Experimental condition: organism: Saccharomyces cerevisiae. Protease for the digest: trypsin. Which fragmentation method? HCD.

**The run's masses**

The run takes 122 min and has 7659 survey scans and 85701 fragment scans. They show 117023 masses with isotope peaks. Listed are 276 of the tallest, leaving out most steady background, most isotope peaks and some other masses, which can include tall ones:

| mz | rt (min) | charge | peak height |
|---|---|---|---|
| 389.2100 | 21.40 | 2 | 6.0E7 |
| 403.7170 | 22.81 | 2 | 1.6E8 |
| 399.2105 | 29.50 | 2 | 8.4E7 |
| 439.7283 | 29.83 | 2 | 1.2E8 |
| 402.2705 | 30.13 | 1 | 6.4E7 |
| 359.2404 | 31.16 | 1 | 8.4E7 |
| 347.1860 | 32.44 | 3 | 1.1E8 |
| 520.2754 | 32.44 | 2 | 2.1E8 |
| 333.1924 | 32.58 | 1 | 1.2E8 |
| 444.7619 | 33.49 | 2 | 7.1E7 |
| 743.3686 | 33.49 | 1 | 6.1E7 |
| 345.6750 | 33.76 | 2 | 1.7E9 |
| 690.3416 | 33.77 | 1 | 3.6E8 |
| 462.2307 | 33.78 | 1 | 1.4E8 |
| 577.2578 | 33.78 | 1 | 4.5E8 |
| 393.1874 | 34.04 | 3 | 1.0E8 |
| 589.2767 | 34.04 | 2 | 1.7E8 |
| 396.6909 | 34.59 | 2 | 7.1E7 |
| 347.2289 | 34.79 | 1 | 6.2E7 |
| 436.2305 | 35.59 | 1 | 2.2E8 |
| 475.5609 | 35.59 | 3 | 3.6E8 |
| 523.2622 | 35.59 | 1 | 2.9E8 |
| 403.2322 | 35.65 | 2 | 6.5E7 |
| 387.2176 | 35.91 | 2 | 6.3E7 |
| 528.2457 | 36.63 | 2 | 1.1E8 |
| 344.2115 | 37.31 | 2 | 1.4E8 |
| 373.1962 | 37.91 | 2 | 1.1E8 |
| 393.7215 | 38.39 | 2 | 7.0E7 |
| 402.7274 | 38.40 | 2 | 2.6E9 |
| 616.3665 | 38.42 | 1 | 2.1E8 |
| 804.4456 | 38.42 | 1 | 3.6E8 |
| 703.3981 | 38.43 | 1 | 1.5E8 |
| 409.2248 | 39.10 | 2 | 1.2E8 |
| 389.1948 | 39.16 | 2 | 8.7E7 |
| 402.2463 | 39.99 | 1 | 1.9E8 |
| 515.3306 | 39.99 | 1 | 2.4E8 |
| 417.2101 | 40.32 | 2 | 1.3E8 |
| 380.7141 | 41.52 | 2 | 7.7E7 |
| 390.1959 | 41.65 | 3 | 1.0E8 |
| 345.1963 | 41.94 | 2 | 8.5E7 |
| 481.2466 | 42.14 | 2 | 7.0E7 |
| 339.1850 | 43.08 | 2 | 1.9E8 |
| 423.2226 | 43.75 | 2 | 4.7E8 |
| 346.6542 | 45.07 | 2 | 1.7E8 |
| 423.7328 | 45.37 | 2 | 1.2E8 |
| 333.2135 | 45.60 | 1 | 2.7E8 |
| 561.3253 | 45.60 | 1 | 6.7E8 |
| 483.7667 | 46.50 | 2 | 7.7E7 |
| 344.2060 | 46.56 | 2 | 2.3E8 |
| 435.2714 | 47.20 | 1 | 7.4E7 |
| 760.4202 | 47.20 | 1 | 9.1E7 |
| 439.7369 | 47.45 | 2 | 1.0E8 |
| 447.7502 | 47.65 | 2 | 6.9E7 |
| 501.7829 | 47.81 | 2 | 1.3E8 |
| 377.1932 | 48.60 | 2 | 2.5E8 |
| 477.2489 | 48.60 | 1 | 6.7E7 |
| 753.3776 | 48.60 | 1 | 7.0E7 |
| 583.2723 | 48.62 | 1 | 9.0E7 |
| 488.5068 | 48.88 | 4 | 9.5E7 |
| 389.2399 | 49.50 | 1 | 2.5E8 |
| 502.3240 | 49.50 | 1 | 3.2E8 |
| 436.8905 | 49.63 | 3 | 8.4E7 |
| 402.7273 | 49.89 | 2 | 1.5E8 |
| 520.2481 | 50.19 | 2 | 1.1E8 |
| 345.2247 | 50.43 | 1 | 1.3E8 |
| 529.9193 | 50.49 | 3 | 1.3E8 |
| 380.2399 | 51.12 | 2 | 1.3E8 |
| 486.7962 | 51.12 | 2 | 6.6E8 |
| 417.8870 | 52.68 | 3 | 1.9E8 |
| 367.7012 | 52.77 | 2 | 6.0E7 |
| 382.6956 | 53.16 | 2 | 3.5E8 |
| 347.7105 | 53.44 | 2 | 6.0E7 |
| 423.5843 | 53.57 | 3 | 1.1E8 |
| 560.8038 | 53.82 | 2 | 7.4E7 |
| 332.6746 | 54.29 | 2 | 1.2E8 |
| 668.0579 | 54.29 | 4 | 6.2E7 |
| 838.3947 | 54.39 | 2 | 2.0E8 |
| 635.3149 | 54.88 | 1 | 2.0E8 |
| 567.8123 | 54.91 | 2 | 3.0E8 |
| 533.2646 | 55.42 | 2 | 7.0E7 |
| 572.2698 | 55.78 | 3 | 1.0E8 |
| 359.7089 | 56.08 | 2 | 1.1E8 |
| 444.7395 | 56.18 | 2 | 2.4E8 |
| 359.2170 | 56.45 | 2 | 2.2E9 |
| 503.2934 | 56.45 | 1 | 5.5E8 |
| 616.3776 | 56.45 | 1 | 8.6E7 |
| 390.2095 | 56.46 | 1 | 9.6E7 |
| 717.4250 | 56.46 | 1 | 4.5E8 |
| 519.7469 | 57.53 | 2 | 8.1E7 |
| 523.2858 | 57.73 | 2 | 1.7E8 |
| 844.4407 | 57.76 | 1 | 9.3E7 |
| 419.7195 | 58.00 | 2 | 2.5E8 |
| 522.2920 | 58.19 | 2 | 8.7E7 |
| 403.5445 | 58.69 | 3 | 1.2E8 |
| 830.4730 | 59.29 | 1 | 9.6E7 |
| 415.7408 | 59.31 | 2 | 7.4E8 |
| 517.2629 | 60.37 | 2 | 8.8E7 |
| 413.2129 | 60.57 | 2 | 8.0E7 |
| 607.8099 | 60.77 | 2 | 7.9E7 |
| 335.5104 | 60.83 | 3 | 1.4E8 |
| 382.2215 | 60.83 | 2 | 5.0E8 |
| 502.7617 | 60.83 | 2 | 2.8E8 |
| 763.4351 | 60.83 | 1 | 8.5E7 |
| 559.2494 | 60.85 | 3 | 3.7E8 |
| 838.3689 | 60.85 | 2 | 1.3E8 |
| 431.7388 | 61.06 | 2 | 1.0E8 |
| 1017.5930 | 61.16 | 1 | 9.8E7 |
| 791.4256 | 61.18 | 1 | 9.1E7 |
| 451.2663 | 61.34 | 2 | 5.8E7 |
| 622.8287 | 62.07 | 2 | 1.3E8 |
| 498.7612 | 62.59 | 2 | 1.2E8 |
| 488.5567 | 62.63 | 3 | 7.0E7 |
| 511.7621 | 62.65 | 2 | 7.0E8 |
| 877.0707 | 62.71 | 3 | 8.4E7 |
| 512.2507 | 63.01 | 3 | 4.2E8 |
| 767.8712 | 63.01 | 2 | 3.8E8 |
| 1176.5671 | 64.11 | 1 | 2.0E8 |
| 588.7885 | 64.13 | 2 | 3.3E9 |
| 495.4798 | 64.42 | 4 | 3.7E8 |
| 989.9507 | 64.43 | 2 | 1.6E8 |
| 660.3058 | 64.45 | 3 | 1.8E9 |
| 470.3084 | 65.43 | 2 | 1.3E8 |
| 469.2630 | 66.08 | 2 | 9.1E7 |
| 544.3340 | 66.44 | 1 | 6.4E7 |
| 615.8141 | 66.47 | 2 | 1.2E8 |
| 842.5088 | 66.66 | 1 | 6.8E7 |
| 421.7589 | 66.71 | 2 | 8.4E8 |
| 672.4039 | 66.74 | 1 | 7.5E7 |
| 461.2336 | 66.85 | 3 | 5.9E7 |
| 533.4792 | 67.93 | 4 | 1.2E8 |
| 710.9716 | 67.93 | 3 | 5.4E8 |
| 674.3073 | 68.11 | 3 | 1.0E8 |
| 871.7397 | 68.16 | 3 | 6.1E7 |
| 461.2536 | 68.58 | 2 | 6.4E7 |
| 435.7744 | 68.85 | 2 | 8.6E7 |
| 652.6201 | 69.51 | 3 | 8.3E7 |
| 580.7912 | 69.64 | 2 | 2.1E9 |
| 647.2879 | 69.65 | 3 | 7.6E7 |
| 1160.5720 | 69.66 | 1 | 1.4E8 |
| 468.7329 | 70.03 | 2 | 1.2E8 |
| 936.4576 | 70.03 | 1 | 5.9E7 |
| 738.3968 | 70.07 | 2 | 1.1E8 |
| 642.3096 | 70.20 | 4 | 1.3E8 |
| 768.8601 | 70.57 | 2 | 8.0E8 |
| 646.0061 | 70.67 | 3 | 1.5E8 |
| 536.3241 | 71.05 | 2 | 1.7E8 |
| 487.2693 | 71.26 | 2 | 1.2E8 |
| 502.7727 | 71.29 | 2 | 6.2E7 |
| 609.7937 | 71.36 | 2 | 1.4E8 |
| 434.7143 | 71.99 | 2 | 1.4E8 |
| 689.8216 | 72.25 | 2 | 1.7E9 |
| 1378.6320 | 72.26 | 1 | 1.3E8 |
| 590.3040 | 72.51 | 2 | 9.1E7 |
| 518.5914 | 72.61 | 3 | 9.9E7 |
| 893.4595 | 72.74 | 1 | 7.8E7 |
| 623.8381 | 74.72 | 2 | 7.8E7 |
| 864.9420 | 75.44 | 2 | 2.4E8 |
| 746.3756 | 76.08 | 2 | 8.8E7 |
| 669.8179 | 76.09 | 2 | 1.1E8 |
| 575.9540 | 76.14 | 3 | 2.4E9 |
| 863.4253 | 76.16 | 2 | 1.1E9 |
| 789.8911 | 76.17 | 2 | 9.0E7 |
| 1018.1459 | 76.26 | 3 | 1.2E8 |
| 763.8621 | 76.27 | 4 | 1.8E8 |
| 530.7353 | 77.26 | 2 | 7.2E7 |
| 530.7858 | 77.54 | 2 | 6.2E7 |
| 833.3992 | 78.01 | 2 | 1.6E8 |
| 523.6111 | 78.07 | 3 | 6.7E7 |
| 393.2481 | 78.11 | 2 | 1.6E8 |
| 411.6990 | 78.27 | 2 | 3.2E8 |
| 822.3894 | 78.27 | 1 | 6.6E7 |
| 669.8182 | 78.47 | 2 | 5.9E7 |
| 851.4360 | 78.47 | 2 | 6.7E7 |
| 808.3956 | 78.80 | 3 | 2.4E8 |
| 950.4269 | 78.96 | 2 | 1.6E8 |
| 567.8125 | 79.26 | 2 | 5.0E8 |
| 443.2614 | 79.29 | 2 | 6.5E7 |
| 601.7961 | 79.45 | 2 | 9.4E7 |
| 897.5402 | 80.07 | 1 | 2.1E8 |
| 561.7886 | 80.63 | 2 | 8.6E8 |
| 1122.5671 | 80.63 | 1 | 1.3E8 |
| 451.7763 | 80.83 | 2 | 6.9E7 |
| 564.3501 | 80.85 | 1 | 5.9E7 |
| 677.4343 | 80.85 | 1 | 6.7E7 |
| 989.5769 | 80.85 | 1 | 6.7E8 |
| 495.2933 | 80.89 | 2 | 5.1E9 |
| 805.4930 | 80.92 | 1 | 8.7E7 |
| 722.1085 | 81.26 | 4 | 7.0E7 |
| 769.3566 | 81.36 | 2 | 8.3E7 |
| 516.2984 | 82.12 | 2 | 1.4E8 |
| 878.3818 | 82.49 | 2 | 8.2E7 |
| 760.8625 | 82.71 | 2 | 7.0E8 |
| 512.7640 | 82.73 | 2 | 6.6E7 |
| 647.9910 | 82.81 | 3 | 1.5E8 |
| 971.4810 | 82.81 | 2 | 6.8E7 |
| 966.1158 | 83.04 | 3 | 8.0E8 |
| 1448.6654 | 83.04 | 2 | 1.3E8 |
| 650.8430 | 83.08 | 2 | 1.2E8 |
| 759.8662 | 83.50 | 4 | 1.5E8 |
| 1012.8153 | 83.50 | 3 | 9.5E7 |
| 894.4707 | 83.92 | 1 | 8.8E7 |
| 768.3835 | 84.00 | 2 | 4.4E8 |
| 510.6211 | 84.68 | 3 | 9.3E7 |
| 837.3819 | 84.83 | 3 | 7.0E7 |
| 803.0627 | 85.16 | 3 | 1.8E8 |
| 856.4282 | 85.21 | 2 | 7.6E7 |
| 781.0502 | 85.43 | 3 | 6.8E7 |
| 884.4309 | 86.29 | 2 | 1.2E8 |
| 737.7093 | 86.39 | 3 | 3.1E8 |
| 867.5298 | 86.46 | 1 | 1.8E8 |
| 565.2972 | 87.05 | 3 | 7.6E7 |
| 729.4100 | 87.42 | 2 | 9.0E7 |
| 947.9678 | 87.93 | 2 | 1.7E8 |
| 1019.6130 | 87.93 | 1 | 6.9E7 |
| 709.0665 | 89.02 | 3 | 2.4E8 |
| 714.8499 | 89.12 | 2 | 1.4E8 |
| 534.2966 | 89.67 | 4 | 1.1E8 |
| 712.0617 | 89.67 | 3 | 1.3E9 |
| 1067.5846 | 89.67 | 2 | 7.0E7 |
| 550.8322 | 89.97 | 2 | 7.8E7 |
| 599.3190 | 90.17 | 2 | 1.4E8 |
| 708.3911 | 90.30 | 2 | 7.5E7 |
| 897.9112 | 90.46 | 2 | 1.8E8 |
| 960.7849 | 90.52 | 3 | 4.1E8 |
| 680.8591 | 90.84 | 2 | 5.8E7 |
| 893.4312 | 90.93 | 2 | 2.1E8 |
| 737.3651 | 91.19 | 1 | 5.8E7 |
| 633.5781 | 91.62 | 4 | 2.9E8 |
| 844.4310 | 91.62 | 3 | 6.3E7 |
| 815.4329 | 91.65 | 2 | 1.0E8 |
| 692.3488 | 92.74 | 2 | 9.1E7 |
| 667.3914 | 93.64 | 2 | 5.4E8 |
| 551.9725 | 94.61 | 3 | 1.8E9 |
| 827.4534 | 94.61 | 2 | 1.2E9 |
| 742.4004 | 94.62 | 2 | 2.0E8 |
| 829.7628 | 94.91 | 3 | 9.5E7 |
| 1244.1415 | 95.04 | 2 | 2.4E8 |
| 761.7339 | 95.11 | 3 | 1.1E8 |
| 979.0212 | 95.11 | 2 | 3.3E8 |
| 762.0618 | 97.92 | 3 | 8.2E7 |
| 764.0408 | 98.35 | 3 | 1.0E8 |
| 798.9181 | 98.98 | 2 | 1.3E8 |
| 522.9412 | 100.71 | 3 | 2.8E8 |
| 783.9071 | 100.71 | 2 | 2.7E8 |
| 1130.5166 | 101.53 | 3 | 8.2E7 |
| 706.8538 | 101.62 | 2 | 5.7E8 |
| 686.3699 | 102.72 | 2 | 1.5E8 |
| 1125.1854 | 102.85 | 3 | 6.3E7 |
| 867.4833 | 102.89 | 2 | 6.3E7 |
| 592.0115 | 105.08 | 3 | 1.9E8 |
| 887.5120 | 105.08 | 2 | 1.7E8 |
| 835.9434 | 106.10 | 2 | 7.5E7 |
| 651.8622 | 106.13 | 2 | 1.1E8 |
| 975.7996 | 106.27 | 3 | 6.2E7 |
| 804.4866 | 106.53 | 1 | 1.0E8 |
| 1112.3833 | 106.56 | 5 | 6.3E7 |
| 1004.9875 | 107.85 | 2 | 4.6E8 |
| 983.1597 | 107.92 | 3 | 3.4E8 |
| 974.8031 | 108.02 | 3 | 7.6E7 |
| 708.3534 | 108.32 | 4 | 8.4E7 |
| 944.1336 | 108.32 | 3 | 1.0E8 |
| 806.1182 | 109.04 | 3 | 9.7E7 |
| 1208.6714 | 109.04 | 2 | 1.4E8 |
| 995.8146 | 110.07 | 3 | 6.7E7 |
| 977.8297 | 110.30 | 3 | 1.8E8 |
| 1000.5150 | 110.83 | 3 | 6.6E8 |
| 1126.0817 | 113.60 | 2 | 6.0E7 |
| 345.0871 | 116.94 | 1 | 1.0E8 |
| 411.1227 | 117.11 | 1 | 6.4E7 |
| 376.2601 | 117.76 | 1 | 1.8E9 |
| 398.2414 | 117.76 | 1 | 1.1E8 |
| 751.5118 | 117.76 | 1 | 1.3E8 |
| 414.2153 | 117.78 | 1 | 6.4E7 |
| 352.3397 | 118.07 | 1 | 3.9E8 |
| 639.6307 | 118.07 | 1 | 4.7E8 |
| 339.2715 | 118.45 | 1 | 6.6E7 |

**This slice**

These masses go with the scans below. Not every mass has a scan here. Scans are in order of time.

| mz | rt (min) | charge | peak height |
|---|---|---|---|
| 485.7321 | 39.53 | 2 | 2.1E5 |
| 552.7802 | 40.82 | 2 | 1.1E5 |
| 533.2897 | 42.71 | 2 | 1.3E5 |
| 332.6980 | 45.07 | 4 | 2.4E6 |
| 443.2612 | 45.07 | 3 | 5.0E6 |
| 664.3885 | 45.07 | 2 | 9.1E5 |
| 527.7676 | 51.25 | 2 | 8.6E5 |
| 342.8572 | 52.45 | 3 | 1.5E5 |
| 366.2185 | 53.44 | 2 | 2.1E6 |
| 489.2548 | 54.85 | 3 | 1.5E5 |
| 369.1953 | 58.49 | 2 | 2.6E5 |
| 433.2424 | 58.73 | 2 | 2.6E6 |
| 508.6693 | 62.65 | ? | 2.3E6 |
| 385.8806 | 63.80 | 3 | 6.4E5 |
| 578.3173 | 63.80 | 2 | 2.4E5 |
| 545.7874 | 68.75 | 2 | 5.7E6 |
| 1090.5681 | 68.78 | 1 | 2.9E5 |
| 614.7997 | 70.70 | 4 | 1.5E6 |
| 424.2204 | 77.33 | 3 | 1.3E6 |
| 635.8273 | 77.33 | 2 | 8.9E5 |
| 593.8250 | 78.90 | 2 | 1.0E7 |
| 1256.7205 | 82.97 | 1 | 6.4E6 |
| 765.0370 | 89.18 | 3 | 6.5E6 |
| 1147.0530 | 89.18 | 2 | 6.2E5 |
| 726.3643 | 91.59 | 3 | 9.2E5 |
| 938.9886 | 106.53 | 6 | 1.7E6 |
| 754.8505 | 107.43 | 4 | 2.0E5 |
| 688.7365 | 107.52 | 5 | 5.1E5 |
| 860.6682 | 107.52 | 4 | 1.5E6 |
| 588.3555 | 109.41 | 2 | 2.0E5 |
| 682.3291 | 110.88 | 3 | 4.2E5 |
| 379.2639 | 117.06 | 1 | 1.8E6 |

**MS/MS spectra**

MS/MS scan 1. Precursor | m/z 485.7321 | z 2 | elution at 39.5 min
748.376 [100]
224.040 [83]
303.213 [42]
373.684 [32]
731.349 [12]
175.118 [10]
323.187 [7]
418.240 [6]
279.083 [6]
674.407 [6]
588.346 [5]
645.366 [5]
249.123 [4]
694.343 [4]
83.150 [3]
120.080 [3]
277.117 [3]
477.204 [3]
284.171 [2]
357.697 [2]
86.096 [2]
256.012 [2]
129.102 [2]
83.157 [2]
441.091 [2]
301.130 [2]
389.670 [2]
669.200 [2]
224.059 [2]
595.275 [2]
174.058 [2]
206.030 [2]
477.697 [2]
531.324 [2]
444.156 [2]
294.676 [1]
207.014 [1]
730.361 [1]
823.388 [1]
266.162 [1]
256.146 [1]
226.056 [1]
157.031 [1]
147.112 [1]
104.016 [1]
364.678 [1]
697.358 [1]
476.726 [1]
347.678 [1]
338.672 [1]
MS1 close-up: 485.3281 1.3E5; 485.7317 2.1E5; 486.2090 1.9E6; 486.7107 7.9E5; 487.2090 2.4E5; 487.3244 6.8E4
Annotation: 147.112 = y1 | 284.171 = y2 | 595.275 = y4 | 694.343 = y5 | 347.678 = y5^2 | 823.388 = y6 | 277.117 = b2 | 129.102 = y1-H2O | 266.162 = y2-H2O | 249.123 = a2 | 476.726 = p-H2O^2 | 120.080 = immonium F
Possible peptides:
- FEVC[+71.0371]HHK - 90%

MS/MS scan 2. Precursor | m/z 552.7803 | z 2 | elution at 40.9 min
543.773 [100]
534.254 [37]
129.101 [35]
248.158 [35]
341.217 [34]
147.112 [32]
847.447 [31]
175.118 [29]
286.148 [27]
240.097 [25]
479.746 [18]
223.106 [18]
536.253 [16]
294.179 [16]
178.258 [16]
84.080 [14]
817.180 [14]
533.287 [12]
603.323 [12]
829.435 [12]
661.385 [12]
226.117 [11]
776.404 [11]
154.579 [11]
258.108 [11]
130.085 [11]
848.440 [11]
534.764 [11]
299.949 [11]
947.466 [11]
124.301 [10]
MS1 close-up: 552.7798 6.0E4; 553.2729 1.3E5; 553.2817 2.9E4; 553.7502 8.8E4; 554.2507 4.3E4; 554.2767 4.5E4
Annotation: 147.112 = y1 | 248.158 = y2 | 533.287 = y5 | 661.385 = y6 | 776.404 = y7 | 847.447 = y8 | 258.108 = b2 | 129.101 = y1-H2O | 130.085 = y1-NH3 | 829.435 = y8-H2O | 479.746 = y9-NH3^2 | 240.097 = b2-H2O | 543.773 = p-H2O^2 | 84.080 = immonium K-NH3
Possible peptides:
- EQADKDAVTK - 99%

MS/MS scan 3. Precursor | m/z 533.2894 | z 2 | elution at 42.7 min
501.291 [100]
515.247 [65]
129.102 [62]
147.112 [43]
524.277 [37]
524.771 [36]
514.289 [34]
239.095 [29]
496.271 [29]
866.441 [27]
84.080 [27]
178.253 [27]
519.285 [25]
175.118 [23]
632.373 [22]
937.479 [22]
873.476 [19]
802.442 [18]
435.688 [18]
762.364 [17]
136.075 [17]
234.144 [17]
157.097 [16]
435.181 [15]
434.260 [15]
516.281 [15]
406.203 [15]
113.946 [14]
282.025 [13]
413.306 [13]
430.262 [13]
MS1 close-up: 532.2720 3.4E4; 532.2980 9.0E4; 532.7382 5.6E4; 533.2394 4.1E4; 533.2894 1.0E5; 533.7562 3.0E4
Annotation: 175.118 = y1 | 406.203 = y4 | 519.285 = y5 | 632.373 = y6 | 866.441 = y8 | 937.479 = y9 | 802.442 = y8-CH4SO | 873.476 = y9-CH4SO | 501.291 = p-CH4SO^2 | 524.277 = p-H2O^2 | 524.771 = p-NH3^2 | 84.080 = immonium K-NH3
Possible peptides:
- KASM(+15.99)IISGSR - 99%

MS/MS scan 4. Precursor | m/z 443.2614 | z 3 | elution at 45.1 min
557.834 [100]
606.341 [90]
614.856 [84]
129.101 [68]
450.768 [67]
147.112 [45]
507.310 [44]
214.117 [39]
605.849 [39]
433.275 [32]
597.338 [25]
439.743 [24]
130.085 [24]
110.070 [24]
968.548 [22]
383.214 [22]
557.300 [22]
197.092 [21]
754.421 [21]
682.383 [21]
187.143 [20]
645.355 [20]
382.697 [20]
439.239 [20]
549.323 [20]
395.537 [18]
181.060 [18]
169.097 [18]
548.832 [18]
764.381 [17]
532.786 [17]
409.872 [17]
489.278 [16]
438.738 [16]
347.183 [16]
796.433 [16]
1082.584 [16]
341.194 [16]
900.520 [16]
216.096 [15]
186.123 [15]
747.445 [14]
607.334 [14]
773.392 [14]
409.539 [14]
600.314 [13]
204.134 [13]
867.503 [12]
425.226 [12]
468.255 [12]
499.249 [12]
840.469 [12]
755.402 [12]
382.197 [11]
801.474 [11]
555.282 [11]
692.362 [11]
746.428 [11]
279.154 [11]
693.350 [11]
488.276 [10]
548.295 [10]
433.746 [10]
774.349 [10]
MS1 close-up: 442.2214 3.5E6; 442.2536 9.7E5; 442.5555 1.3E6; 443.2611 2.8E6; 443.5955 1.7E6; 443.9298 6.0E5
Annotation: 147.112 = y1 | 433.275 = y4 | 548.295 = y5 | 645.355 = y6 | 801.474 = y7 | 900.520 = y8 | 450.768 = y8^2 | 507.310 = y9^2 | 557.834 = y10^2 | 614.856 = y11^2 | 214.117 = b2 | 129.101 = y1-H2O | 130.085 = y1-NH3 | 548.832 = y10-H2O^2 | 549.323 = y10-NH3^2 | 605.849 = y11-H2O^2 | 606.341 = y11-NH3^2 | 197.092 = b2-NH3 | 439.743 = b8-NH3^2 | 468.255 = b9-NH3^2 | 186.123 = a2 | 216.096 = int(NT) | 499.249 = int(PN(+0.98)GTK)
Possible peptides:
- VNTLVRPN(+0.98)GTKK - 98%

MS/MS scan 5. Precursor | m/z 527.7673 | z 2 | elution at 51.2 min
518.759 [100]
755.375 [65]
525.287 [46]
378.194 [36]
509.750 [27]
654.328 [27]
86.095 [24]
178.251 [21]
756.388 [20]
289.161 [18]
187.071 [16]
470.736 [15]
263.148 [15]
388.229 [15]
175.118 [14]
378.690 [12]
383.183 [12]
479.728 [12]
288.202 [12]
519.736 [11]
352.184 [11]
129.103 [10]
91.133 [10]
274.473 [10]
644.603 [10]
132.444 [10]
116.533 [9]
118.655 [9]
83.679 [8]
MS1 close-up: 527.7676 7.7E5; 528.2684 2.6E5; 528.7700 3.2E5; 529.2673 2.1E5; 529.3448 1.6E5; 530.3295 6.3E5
Annotation: 175.118 = y1 | 289.161 = y2 | 388.229 = y3 | 525.287 = y4 | 263.148 = y4^2 | 654.328 = y5 | 755.375 = y6 | 378.194 = y6^2 | 187.071 = b2 | 518.759 = p-H2O^2 | 86.095 = immonium L/I
Possible peptides:
- EGITEHVNR - 99%

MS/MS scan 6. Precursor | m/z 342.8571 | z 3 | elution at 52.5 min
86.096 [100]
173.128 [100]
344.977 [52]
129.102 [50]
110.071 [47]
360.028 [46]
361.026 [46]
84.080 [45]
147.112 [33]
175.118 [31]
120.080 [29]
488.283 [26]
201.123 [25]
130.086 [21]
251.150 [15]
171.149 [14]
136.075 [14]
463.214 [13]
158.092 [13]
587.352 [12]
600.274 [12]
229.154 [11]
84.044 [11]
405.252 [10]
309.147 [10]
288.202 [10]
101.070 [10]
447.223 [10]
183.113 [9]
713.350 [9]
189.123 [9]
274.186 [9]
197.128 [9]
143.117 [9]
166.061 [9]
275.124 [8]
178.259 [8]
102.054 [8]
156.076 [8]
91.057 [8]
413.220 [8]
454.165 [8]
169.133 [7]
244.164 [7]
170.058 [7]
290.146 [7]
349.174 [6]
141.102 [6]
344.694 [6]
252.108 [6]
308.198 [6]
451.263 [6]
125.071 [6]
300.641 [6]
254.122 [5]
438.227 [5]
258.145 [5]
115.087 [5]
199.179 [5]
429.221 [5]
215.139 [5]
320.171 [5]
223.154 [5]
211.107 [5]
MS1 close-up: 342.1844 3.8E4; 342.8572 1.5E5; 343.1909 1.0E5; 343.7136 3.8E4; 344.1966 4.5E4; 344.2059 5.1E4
Annotation: 147.112 = y1 | 349.174 = y3 | 463.214 = y4 | 600.274 = y5 | 300.641 = y5^2 | 713.350 = y6 | 201.123 = b2 | 129.102 = y1-H2O | 130.086 = y1-NH3 | 183.113 = b2-H2O | 173.128 = a2 | 451.263 = int(SIIH) | 454.165 = int(HNSD) | 84.080 = immonium K-NH3 | 86.096 = immonium L/I | 110.071 = immonium H
Possible peptides:
- ISIIHNSDK - 99%

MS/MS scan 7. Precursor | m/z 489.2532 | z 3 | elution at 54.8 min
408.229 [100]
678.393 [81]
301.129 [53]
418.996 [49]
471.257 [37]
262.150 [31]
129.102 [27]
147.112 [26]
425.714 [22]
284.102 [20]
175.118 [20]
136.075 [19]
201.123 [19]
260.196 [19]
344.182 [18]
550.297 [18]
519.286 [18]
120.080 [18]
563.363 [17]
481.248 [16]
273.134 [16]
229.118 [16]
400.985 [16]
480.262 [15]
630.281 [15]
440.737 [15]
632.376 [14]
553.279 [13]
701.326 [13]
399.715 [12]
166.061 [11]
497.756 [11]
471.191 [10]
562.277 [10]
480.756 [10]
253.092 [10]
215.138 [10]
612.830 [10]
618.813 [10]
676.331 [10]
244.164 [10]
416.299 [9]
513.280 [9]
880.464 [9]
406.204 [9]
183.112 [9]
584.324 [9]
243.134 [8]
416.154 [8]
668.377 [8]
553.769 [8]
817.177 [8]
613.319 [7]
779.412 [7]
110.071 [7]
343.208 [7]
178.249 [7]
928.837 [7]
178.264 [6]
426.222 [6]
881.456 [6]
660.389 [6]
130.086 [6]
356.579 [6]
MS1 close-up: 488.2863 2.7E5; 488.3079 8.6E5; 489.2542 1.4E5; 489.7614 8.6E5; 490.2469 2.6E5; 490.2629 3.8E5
Annotation: 175.118 = y1 | 416.299 = y3 | 668.377 = y5 | 880.464 = y7 | 440.737 = y7^2 | 497.756 = y8^2 | 562.277 = y9^2 | 618.813 = y10^2 | 229.118 = b2 | 553.279 = y9-H2O^2 | 553.769 = y9-NH3^2 | 201.123 = a2 | 110.071 = immonium H
Possible peptides:
- EVLENPDHDLKR as its M+1 isotope - 90%

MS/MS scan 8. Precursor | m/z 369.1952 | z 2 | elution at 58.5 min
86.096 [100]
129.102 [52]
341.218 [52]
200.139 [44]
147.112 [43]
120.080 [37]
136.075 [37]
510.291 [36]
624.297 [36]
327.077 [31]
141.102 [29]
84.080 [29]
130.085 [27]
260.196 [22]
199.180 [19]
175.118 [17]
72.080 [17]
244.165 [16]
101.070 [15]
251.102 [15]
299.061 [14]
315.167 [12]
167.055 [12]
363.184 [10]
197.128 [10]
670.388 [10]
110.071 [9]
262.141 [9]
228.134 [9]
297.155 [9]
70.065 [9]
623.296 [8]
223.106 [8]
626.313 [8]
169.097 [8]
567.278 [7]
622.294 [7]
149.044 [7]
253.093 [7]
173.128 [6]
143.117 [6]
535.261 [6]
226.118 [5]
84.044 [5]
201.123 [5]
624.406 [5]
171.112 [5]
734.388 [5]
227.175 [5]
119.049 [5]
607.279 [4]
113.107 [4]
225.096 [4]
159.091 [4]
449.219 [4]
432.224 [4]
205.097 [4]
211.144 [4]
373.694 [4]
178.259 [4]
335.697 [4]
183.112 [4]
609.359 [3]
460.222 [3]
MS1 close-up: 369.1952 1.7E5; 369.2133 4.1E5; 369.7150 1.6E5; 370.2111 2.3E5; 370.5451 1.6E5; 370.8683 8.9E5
Annotation: 147.112 = y1 | 262.141 = y2 | 363.184 = y3 | 567.278 = y5 | 624.297 = y6 | 171.112 = b2 | 228.134 = b3 | 129.102 = y1-H2O | 130.085 = y1-NH3 | 607.279 = y6-NH3 | 143.117 = a2 | 200.139 = a3 | 84.080 = immonium K-NH3 | 86.096 = immonium L/I | 120.080 = immonium F
Possible peptides:
- LGGFTDK - 85%

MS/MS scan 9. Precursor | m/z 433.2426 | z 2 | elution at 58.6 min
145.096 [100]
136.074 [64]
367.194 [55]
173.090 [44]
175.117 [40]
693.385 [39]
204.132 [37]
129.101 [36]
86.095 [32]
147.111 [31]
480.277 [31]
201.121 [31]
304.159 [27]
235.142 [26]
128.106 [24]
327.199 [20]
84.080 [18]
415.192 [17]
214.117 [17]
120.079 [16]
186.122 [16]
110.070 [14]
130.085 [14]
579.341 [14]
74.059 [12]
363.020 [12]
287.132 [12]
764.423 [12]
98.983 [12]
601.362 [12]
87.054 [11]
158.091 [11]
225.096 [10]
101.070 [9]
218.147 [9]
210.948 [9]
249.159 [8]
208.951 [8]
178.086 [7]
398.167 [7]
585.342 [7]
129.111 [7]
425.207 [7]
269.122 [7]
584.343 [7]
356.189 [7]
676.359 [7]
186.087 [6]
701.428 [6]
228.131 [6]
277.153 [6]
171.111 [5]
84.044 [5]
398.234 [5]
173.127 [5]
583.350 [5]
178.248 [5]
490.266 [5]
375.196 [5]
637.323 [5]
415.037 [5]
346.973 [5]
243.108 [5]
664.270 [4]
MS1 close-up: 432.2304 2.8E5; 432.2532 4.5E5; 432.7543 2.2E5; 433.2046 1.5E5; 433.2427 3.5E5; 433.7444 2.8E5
Annotation: 147.111 = y1 | 204.132 = y2 | 367.194 = y3 | 480.277 = y4 | 579.341 = y5 | 693.385 = y6 | 764.423 = y7 | 173.090 = b2 | 287.132 = b3 | 129.101 = y1-H2O | 130.085 = y1-NH3 | 186.122 = y2-H2O | 676.359 = y6-NH3 | 269.122 = b3-H2O | 74.059 = a1 | 145.096 = a2 | 158.091 = int(AN-CO) | 186.087 = int(AN) | 214.117 = int(NV) | 249.159 = int(LY-CO) | 277.153 = int(LY) | 327.199 = int(NVL) | 398.234 = int(ANVL) | 84.080 = immonium K-NH3 | 86.095 = immonium L/I | 87.054 = immonium N | 136.074 = immonium Y
Possible peptides:
- TANVLYGK - 99%

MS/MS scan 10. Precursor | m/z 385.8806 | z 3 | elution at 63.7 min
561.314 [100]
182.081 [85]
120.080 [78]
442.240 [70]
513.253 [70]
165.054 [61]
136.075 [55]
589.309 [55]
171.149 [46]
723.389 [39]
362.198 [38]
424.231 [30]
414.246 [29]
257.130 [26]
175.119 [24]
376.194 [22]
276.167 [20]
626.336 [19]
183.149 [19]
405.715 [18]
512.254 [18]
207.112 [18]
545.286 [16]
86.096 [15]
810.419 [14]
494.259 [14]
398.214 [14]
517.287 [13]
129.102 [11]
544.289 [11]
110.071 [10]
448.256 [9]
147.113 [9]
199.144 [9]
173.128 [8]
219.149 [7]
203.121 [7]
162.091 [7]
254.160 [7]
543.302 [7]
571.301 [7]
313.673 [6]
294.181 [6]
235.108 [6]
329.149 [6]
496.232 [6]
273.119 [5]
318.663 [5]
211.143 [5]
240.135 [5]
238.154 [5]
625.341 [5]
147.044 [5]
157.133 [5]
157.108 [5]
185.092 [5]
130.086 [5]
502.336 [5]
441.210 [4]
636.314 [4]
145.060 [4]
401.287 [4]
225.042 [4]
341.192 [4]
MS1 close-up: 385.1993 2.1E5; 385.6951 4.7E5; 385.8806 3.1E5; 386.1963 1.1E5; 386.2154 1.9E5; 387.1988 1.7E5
Annotation: 175.119 = y1 | 376.194 = y3 | 513.253 = y4 | 257.130 = y4^2 | 626.336 = y5 | 313.673 = y5^2 | 723.389 = y6 | 362.198 = y6^2 | 810.419 = y7 | 405.715 = y7^2 | 199.144 = b2 | 157.108 = y1-H2O | 171.149 = a2 | 86.096 = immonium L/I | 110.071 = immonium H | 120.080 = immonium F
Possible peptides:
- VVFSPIHSNR - 99%

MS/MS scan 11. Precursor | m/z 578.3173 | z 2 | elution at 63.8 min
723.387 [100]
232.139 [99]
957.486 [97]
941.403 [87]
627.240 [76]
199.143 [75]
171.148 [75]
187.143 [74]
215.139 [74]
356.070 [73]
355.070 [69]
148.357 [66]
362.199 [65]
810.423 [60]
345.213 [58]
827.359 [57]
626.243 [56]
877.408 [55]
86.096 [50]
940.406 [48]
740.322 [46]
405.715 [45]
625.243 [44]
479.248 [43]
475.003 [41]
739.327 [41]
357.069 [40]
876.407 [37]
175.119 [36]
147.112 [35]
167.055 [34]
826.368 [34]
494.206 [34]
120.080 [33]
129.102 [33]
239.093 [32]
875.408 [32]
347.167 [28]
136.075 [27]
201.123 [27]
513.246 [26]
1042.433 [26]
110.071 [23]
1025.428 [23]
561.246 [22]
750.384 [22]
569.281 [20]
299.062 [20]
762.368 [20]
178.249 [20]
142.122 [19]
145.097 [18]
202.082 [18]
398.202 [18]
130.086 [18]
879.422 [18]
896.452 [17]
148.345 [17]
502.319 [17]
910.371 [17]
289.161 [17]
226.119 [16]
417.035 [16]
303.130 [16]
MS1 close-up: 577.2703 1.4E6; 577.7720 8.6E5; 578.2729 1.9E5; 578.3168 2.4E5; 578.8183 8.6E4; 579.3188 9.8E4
Same neutral mass as scan 10, in a different charge state and at about the same time. Recurring here: scan 10's b2, y1, y4, y6, y6^2, y7 and y7^2.
Annotation: 175.119 = y1 | 289.161 = y2 | 513.246 = y4 | 723.387 = y6 | 362.199 = y6^2 | 810.423 = y7 | 405.715 = y7^2 | 957.486 = y8 | 479.248 = y8^2 | 199.143 = b2 | 171.148 = a2 | 86.096 = immonium L/I | 110.071 = immonium H | 120.080 = immonium F
Possible peptides:
- VVFSPIHSNR - 99%

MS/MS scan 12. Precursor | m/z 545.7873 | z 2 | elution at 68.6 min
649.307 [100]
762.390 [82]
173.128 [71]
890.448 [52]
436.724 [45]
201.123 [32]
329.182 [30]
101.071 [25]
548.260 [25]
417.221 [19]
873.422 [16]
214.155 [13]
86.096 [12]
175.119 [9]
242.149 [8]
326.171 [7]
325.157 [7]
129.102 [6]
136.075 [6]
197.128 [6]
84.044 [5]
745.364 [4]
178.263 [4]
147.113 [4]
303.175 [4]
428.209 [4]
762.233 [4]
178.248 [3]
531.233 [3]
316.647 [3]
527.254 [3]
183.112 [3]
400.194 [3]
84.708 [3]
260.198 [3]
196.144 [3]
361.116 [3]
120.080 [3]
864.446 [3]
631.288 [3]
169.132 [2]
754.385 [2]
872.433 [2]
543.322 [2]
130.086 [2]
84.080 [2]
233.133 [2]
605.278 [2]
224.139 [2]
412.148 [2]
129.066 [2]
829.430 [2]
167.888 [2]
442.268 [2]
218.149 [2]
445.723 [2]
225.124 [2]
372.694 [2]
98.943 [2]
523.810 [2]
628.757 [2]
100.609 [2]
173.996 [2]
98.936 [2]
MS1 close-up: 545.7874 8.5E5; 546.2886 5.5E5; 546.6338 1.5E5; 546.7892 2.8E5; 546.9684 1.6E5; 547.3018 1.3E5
Annotation: 175.119 = y1 | 303.175 = y2 | 417.221 = y3 | 548.260 = y4 | 649.307 = y5 | 325.157 = y5^2 | 762.390 = y6 | 890.448 = y7 | 201.123 = b2 | 329.182 = b3 | 442.268 = b4 | 400.194 = y3-NH3 | 531.233 = y4-NH3 | 316.647 = y5-NH3^2 | 745.364 = y6-NH3 | 372.694 = y6-H2O^2 | 872.433 = y7-H2O | 873.422 = y7-NH3 | 436.724 = y7-H2O^2 | 183.112 = b2-H2O | 173.128 = a2 | 214.155 = int(LQ-CO) | 242.149 = int(LQ) | 84.044 = immonium Q-NH3 | 86.096 = immonium L/I | 101.071 = immonium Q
Possible peptides:
- SLQITMNQR - 99%

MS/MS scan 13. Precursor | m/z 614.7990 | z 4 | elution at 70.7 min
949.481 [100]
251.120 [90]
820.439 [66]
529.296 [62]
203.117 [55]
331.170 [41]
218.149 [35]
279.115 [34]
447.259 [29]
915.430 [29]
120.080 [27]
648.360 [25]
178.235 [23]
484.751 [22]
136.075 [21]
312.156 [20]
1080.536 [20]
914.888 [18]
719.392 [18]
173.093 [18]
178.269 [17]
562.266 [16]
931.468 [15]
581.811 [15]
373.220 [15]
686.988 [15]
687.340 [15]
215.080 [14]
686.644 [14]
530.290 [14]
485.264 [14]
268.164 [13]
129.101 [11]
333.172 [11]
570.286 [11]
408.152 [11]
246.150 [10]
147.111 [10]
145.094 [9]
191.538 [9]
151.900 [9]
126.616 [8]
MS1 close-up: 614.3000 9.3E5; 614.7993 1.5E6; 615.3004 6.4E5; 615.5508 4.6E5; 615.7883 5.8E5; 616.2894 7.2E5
Annotation: 147.111 = y1 | 218.149 = y2 | 333.172 = y3 | 529.296 = y5 | 562.266 = y10^2 | 686.644 = y17^3 | 173.093 = b2 | 129.101 = y1-H2O | 268.164 = b3-H2O | 312.156 = int(PVD) | 120.080 = immonium F | 136.075 = immonium Y
Possible peptides:
- ATLIHEDDFYKHDNEVPVDAK - 90%

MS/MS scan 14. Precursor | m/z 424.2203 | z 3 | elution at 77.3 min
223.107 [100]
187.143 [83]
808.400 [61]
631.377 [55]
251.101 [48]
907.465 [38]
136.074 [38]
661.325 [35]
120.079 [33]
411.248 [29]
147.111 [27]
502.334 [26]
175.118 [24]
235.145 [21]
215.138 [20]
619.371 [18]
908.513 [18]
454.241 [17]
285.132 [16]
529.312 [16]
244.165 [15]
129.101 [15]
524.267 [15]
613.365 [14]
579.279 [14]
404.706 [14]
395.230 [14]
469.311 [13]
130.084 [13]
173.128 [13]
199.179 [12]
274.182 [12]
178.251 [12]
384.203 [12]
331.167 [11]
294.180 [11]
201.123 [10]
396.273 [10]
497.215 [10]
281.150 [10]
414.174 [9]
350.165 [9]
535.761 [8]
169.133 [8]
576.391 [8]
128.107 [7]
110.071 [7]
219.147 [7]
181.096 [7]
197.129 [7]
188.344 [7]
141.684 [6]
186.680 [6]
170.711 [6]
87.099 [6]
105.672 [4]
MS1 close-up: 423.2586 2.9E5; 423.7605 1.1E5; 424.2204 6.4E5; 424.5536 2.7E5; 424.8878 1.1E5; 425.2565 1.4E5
Annotation: 147.111 = y1 | 294.180 = y2 | 395.230 = y3 | 524.267 = y4 | 661.325 = y5 | 331.167 = y5^2 | 808.400 = y6 | 404.706 = y6^2 | 907.465 = y7 | 454.241 = y7^2 | 535.761 = y8^2 | 579.279 = y9^2 | 201.123 = b2 | 129.101 = y1-H2O | 130.084 = y1-NH3 | 173.128 = a2 | 384.203 = int(VFH) | 414.174 = int(FHE) | 110.071 = immonium H | 120.079 = immonium F | 136.074 = immonium Y
Possible peptides:
- ISYVFHETFK - 99%

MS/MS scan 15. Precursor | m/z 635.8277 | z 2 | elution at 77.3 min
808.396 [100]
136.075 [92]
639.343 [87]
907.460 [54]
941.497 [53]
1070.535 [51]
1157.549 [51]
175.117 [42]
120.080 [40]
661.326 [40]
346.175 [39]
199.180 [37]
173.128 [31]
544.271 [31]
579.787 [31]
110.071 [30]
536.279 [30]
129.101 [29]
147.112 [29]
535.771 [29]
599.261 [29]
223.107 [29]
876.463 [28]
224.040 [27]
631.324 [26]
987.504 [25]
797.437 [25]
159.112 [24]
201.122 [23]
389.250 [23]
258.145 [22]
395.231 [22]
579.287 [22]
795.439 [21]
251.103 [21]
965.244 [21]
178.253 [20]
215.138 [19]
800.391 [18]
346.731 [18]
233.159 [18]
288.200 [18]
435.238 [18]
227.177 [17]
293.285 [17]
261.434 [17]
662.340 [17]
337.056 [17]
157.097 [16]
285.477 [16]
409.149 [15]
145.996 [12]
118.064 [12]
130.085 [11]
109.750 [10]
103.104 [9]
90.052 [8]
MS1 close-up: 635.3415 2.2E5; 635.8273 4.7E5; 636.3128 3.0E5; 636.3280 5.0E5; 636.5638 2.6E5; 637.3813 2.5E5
The same neutral mass as scan 14, in a different charge state and at about the same time. The peaks in common include that scan's b2, y1, y3, y5, y6, y7, y8^2 and y9^2.
Annotation: 147.112 = y1 | 395.231 = y3 | 661.326 = y5 | 808.396 = y6 | 907.460 = y7 | 1070.535 = y8 | 535.771 = y8^2 | 1157.549 = y9 | 579.287 = y9^2 | 201.122 = b2 | 129.101 = y1-H2O | 130.085 = y1-NH3 | 346.175 = b3-H2O | 173.128 = a2 | 223.107 = int(SY-CO) | 251.103 = int(SY) | 110.071 = immonium H | 120.080 = immonium F | 136.075 = immonium Y | 579.787 = y9^2 iso1
Possible peptides:
- ISYVFHETFK - 99%

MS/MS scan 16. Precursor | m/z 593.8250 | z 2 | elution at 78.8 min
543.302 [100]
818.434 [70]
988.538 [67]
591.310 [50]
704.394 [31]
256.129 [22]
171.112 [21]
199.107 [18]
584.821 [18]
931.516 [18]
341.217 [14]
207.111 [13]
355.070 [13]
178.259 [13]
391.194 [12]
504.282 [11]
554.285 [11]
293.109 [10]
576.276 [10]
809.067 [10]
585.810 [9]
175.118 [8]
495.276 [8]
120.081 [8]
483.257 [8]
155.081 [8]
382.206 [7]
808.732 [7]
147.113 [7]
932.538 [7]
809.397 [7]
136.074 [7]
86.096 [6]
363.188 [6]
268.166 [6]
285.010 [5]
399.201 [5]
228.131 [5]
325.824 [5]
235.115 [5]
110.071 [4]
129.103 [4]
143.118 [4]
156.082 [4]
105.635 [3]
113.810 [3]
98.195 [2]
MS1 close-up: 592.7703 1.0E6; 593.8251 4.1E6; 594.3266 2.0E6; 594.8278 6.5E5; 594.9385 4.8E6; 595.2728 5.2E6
Annotation: 175.118 = y1 | 391.194 = y3 | 504.282 = y4 | 591.310 = y5 | 704.394 = y6 | 818.434 = y7 | 931.516 = y8 | 988.538 = y9 | 543.302 = y10^2 | 199.107 = b2 | 256.129 = b3 | 483.257 = b5 | 171.112 = a2 | 228.131 = a3 | 584.821 = p-H2O^2 | 155.081 = int(PG) | 268.166 = int(PGL) | 341.217 = int(LNL) | 382.206 = int(PGLN) | 86.096 = immonium L/I
Possible peptides:
- TPGLNLSISER - 99%

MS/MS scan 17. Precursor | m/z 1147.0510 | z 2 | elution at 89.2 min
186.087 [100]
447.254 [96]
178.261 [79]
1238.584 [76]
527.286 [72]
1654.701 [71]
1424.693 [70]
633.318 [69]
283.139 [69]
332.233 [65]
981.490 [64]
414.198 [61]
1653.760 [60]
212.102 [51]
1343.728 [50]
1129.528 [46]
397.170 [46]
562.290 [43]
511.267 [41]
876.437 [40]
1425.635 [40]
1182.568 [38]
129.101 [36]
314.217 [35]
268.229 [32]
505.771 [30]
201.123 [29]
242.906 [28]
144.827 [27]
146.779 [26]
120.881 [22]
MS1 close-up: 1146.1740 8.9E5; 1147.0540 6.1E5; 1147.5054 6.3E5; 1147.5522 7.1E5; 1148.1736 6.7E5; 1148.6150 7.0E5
Annotation: 332.233 = y3 | 447.254 = y4 | 562.290 = y5 | 633.318 = y6 | 1238.584 = y12 | 1424.693 = y14 | 1653.760 = y16 | 186.087 = b2 | 414.198 = b4 | 527.286 = b5 | 129.101 = y1-H2O | 314.217 = y3-H2O | 876.437 = y8-H2O | 397.170 = b4-NH3 | 201.123 = int(SL)
Possible peptides:
- GQLDLINDGEGSLSNFADN(+0.98)GKK - 90%

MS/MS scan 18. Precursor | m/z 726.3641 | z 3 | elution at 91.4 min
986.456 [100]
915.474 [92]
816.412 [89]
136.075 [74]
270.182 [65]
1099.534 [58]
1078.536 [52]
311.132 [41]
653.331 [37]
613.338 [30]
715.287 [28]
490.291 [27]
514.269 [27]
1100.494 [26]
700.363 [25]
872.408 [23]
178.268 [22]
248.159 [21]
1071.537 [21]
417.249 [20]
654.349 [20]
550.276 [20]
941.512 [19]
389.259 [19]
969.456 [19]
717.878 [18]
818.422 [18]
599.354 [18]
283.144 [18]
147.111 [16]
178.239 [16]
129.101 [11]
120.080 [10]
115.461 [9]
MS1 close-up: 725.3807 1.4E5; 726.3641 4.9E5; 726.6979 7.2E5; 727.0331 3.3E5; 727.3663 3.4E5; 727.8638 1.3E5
Annotation: 147.111 = y1 | 248.159 = y2 | 490.291 = y4 | 816.412 = y6 | 915.474 = y7 | 1078.536 = y8 | 653.331 = y10^2 | 514.269 = b4 | 613.338 = b5 | 700.363 = b6 | 872.408 = b8 | 986.456 = b9 | 1099.534 = b10 | 550.276 = b10^2 | 129.101 = y1-H2O | 1071.537 = a10 | 136.075 = immonium Y
Possible peptides:
- LRDEVSGN(+0.98)NLYVYYIETK - 95%

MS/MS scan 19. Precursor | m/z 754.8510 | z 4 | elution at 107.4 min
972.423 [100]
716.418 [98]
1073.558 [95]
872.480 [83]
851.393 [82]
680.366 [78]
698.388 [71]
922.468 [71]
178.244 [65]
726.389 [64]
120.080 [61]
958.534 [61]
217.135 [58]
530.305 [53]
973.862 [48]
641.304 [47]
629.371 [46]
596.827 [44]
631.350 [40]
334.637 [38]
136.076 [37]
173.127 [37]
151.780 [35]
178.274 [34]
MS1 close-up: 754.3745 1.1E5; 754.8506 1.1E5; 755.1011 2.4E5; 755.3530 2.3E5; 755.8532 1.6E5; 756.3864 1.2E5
Annotation: none
Possible peptides: no peptide assigned

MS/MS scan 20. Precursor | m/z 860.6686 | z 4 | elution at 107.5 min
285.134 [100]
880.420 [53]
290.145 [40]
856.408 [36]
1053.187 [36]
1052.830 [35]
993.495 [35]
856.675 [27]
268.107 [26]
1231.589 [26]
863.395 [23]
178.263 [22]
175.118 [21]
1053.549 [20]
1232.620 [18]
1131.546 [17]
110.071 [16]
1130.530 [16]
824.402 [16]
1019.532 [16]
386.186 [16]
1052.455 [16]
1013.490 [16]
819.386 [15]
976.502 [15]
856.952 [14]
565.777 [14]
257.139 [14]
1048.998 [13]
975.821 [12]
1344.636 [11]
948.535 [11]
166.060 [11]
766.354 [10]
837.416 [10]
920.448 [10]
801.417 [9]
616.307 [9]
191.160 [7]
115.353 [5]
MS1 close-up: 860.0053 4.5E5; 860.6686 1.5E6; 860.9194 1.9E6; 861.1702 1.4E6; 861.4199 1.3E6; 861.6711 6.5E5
Annotation: 175.118 = y1 | 290.145 = y2 | 880.420 = y7 | 993.495 = y8 | 565.777 = y9^2 | 1231.589 = y10 | 616.307 = y10^2 | 975.821 = y26^3 | 285.134 = b2 | 386.186 = b3 | 863.395 = b15^2 | 268.107 = y4-NH3^2 | 257.139 = a2 | 856.408 = p-NH3^4 | 110.071 = immonium H
Possible peptides:
- FHTENADDQDRVPTVIGEAITHINTLFDDR - 90%

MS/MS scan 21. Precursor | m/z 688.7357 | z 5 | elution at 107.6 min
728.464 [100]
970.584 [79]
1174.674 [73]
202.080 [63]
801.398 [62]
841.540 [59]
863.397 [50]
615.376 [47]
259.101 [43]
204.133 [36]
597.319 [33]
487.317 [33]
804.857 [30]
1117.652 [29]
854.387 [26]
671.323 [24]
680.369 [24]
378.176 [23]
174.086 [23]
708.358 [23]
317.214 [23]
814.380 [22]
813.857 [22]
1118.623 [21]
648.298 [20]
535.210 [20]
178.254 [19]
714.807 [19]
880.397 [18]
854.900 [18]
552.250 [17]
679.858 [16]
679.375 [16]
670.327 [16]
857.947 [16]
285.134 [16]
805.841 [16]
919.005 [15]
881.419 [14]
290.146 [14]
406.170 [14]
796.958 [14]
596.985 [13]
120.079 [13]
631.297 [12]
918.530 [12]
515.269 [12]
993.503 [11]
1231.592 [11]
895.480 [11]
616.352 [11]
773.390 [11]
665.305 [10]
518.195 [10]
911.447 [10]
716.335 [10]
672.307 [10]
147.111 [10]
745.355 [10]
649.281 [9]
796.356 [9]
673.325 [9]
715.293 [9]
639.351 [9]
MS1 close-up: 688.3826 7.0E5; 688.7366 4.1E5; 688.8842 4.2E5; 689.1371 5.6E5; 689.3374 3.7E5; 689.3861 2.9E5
The same neutral mass as scan 20, in a different charge state and at about the same time. Recurring here: scan 20's b2, b15^2, y2, y8 and y10.
Annotation: 290.146 = y2 | 552.250 = y4 | 993.503 = y8 | 1231.592 = y10 | 708.358 = y12^2 | 801.398 = y14^2 | 857.947 = y15^2 | 285.134 = b2 | 714.807 = b12^2 | 813.857 = b14^2 | 863.397 = b15^2 | 535.210 = y4-NH3 | 648.298 = y5-NH3 | 804.857 = b14-H2O^2 | 854.387 = b15-H2O^2 | 120.079 = immonium F
Possible peptides:
- FHTENADDQDRVPTVIGEAITHINTLFDDR - 90%

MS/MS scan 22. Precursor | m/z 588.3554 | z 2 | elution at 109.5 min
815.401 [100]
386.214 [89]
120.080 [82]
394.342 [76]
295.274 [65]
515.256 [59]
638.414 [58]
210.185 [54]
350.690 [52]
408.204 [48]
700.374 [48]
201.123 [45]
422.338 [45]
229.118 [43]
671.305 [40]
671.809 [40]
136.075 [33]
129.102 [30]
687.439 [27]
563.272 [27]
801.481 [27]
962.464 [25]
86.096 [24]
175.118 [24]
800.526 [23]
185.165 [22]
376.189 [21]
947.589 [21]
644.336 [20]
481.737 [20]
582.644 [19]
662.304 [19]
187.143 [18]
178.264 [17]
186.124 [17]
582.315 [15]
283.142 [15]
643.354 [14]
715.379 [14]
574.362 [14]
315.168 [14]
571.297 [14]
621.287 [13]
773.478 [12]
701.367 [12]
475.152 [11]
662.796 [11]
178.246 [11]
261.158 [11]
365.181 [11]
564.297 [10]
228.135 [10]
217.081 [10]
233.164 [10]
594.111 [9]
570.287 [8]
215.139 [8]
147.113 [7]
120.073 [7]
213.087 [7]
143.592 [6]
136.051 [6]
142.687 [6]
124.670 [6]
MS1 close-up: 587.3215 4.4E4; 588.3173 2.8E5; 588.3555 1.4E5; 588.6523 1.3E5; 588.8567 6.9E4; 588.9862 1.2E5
Annotation: 147.113 = y1 | 574.362 = y5 | 687.439 = y6 | 800.526 = y7 | 947.589 = y8 | 229.118 = b2 | 376.189 = b3 | 129.102 = y1-H2O | 201.123 = a2 | 86.096 = immonium L/I | 120.080 = immonium F
Possible peptides:
- DLFLLSNIIK - 99%

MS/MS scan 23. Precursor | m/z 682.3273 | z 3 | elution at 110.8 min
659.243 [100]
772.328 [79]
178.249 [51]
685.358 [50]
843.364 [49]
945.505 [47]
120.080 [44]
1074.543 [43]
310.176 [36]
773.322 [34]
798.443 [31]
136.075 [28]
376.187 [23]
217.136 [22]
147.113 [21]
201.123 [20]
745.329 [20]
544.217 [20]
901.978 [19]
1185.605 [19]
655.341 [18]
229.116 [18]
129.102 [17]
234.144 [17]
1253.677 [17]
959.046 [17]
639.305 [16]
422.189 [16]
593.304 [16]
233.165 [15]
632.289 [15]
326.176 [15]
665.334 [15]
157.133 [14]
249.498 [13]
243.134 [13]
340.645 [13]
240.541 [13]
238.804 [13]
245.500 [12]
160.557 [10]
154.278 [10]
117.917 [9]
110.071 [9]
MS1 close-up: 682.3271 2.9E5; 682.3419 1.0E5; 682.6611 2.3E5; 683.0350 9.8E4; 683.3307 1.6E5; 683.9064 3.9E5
Annotation: 147.113 = y1 | 310.176 = y2 | 685.358 = y5 | 798.443 = y6 | 945.505 = y7 | 1074.543 = y8 | 544.217 = b4 | 659.243 = b5 | 772.328 = b6 | 843.364 = b7 | 422.189 = b7^2 | 129.102 = y1-H2O | 593.304 = y9-NH3^2 | 376.187 = int(FID) | 110.071 = immonium H | 120.080 = immonium F | 136.075 = immonium Y
Possible peptides:
- HNYEDIAQEFIDFIYK - 99%

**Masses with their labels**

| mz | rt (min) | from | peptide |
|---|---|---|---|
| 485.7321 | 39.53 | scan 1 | FEVC[+71.0371]HHK |
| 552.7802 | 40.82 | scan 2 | EQADKDAVTK |
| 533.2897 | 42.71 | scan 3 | KASM(+15.99)IISGSR |
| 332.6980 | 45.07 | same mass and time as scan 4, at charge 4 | VNTLVRPN(+0.98)GTKK |
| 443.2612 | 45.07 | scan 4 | VNTLVRPN(+0.98)GTKK |
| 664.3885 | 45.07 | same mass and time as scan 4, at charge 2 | VNTLVRPN(+0.98)GTKK |
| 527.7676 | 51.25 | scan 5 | EGITEHVNR |
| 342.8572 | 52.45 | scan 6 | ISIIHNSDK |
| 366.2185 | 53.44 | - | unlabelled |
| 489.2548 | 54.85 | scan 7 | EVLENPDHDLKR as its M+1 isotope |
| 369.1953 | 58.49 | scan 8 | LGGFTDK |
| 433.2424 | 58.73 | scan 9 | TANVLYGK |
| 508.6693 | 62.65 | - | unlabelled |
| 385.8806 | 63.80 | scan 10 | VVFSPIHSNR |
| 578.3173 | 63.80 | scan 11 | VVFSPIHSNR |
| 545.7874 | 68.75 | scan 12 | SLQITMNQR |
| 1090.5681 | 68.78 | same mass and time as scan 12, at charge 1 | SLQITMNQR |
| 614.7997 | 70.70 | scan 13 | ATLIHEDDFYKHDNEVPVDAK |
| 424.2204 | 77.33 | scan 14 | ISYVFHETFK |
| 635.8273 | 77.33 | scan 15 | ISYVFHETFK |
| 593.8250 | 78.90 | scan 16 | TPGLNLSISER |
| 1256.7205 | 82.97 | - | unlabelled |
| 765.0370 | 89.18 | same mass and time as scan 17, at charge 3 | GQLDLINDGEGSLSNFADN(+0.98)GKK |
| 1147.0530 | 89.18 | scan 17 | GQLDLINDGEGSLSNFADN(+0.98)GKK |
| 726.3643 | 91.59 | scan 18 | LRDEVSGN(+0.98)NLYVYYIETK |
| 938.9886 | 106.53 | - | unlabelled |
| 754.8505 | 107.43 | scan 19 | unlabelled |
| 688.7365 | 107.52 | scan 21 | FHTENADDQDRVPTVIGEAITHINTLFDDR |
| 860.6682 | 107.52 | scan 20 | FHTENADDQDRVPTVIGEAITHINTLFDDR |
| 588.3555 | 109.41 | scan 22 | DLFLLSNIIK |
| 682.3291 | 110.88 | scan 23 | HNYEDIAQEFIDFIYK |
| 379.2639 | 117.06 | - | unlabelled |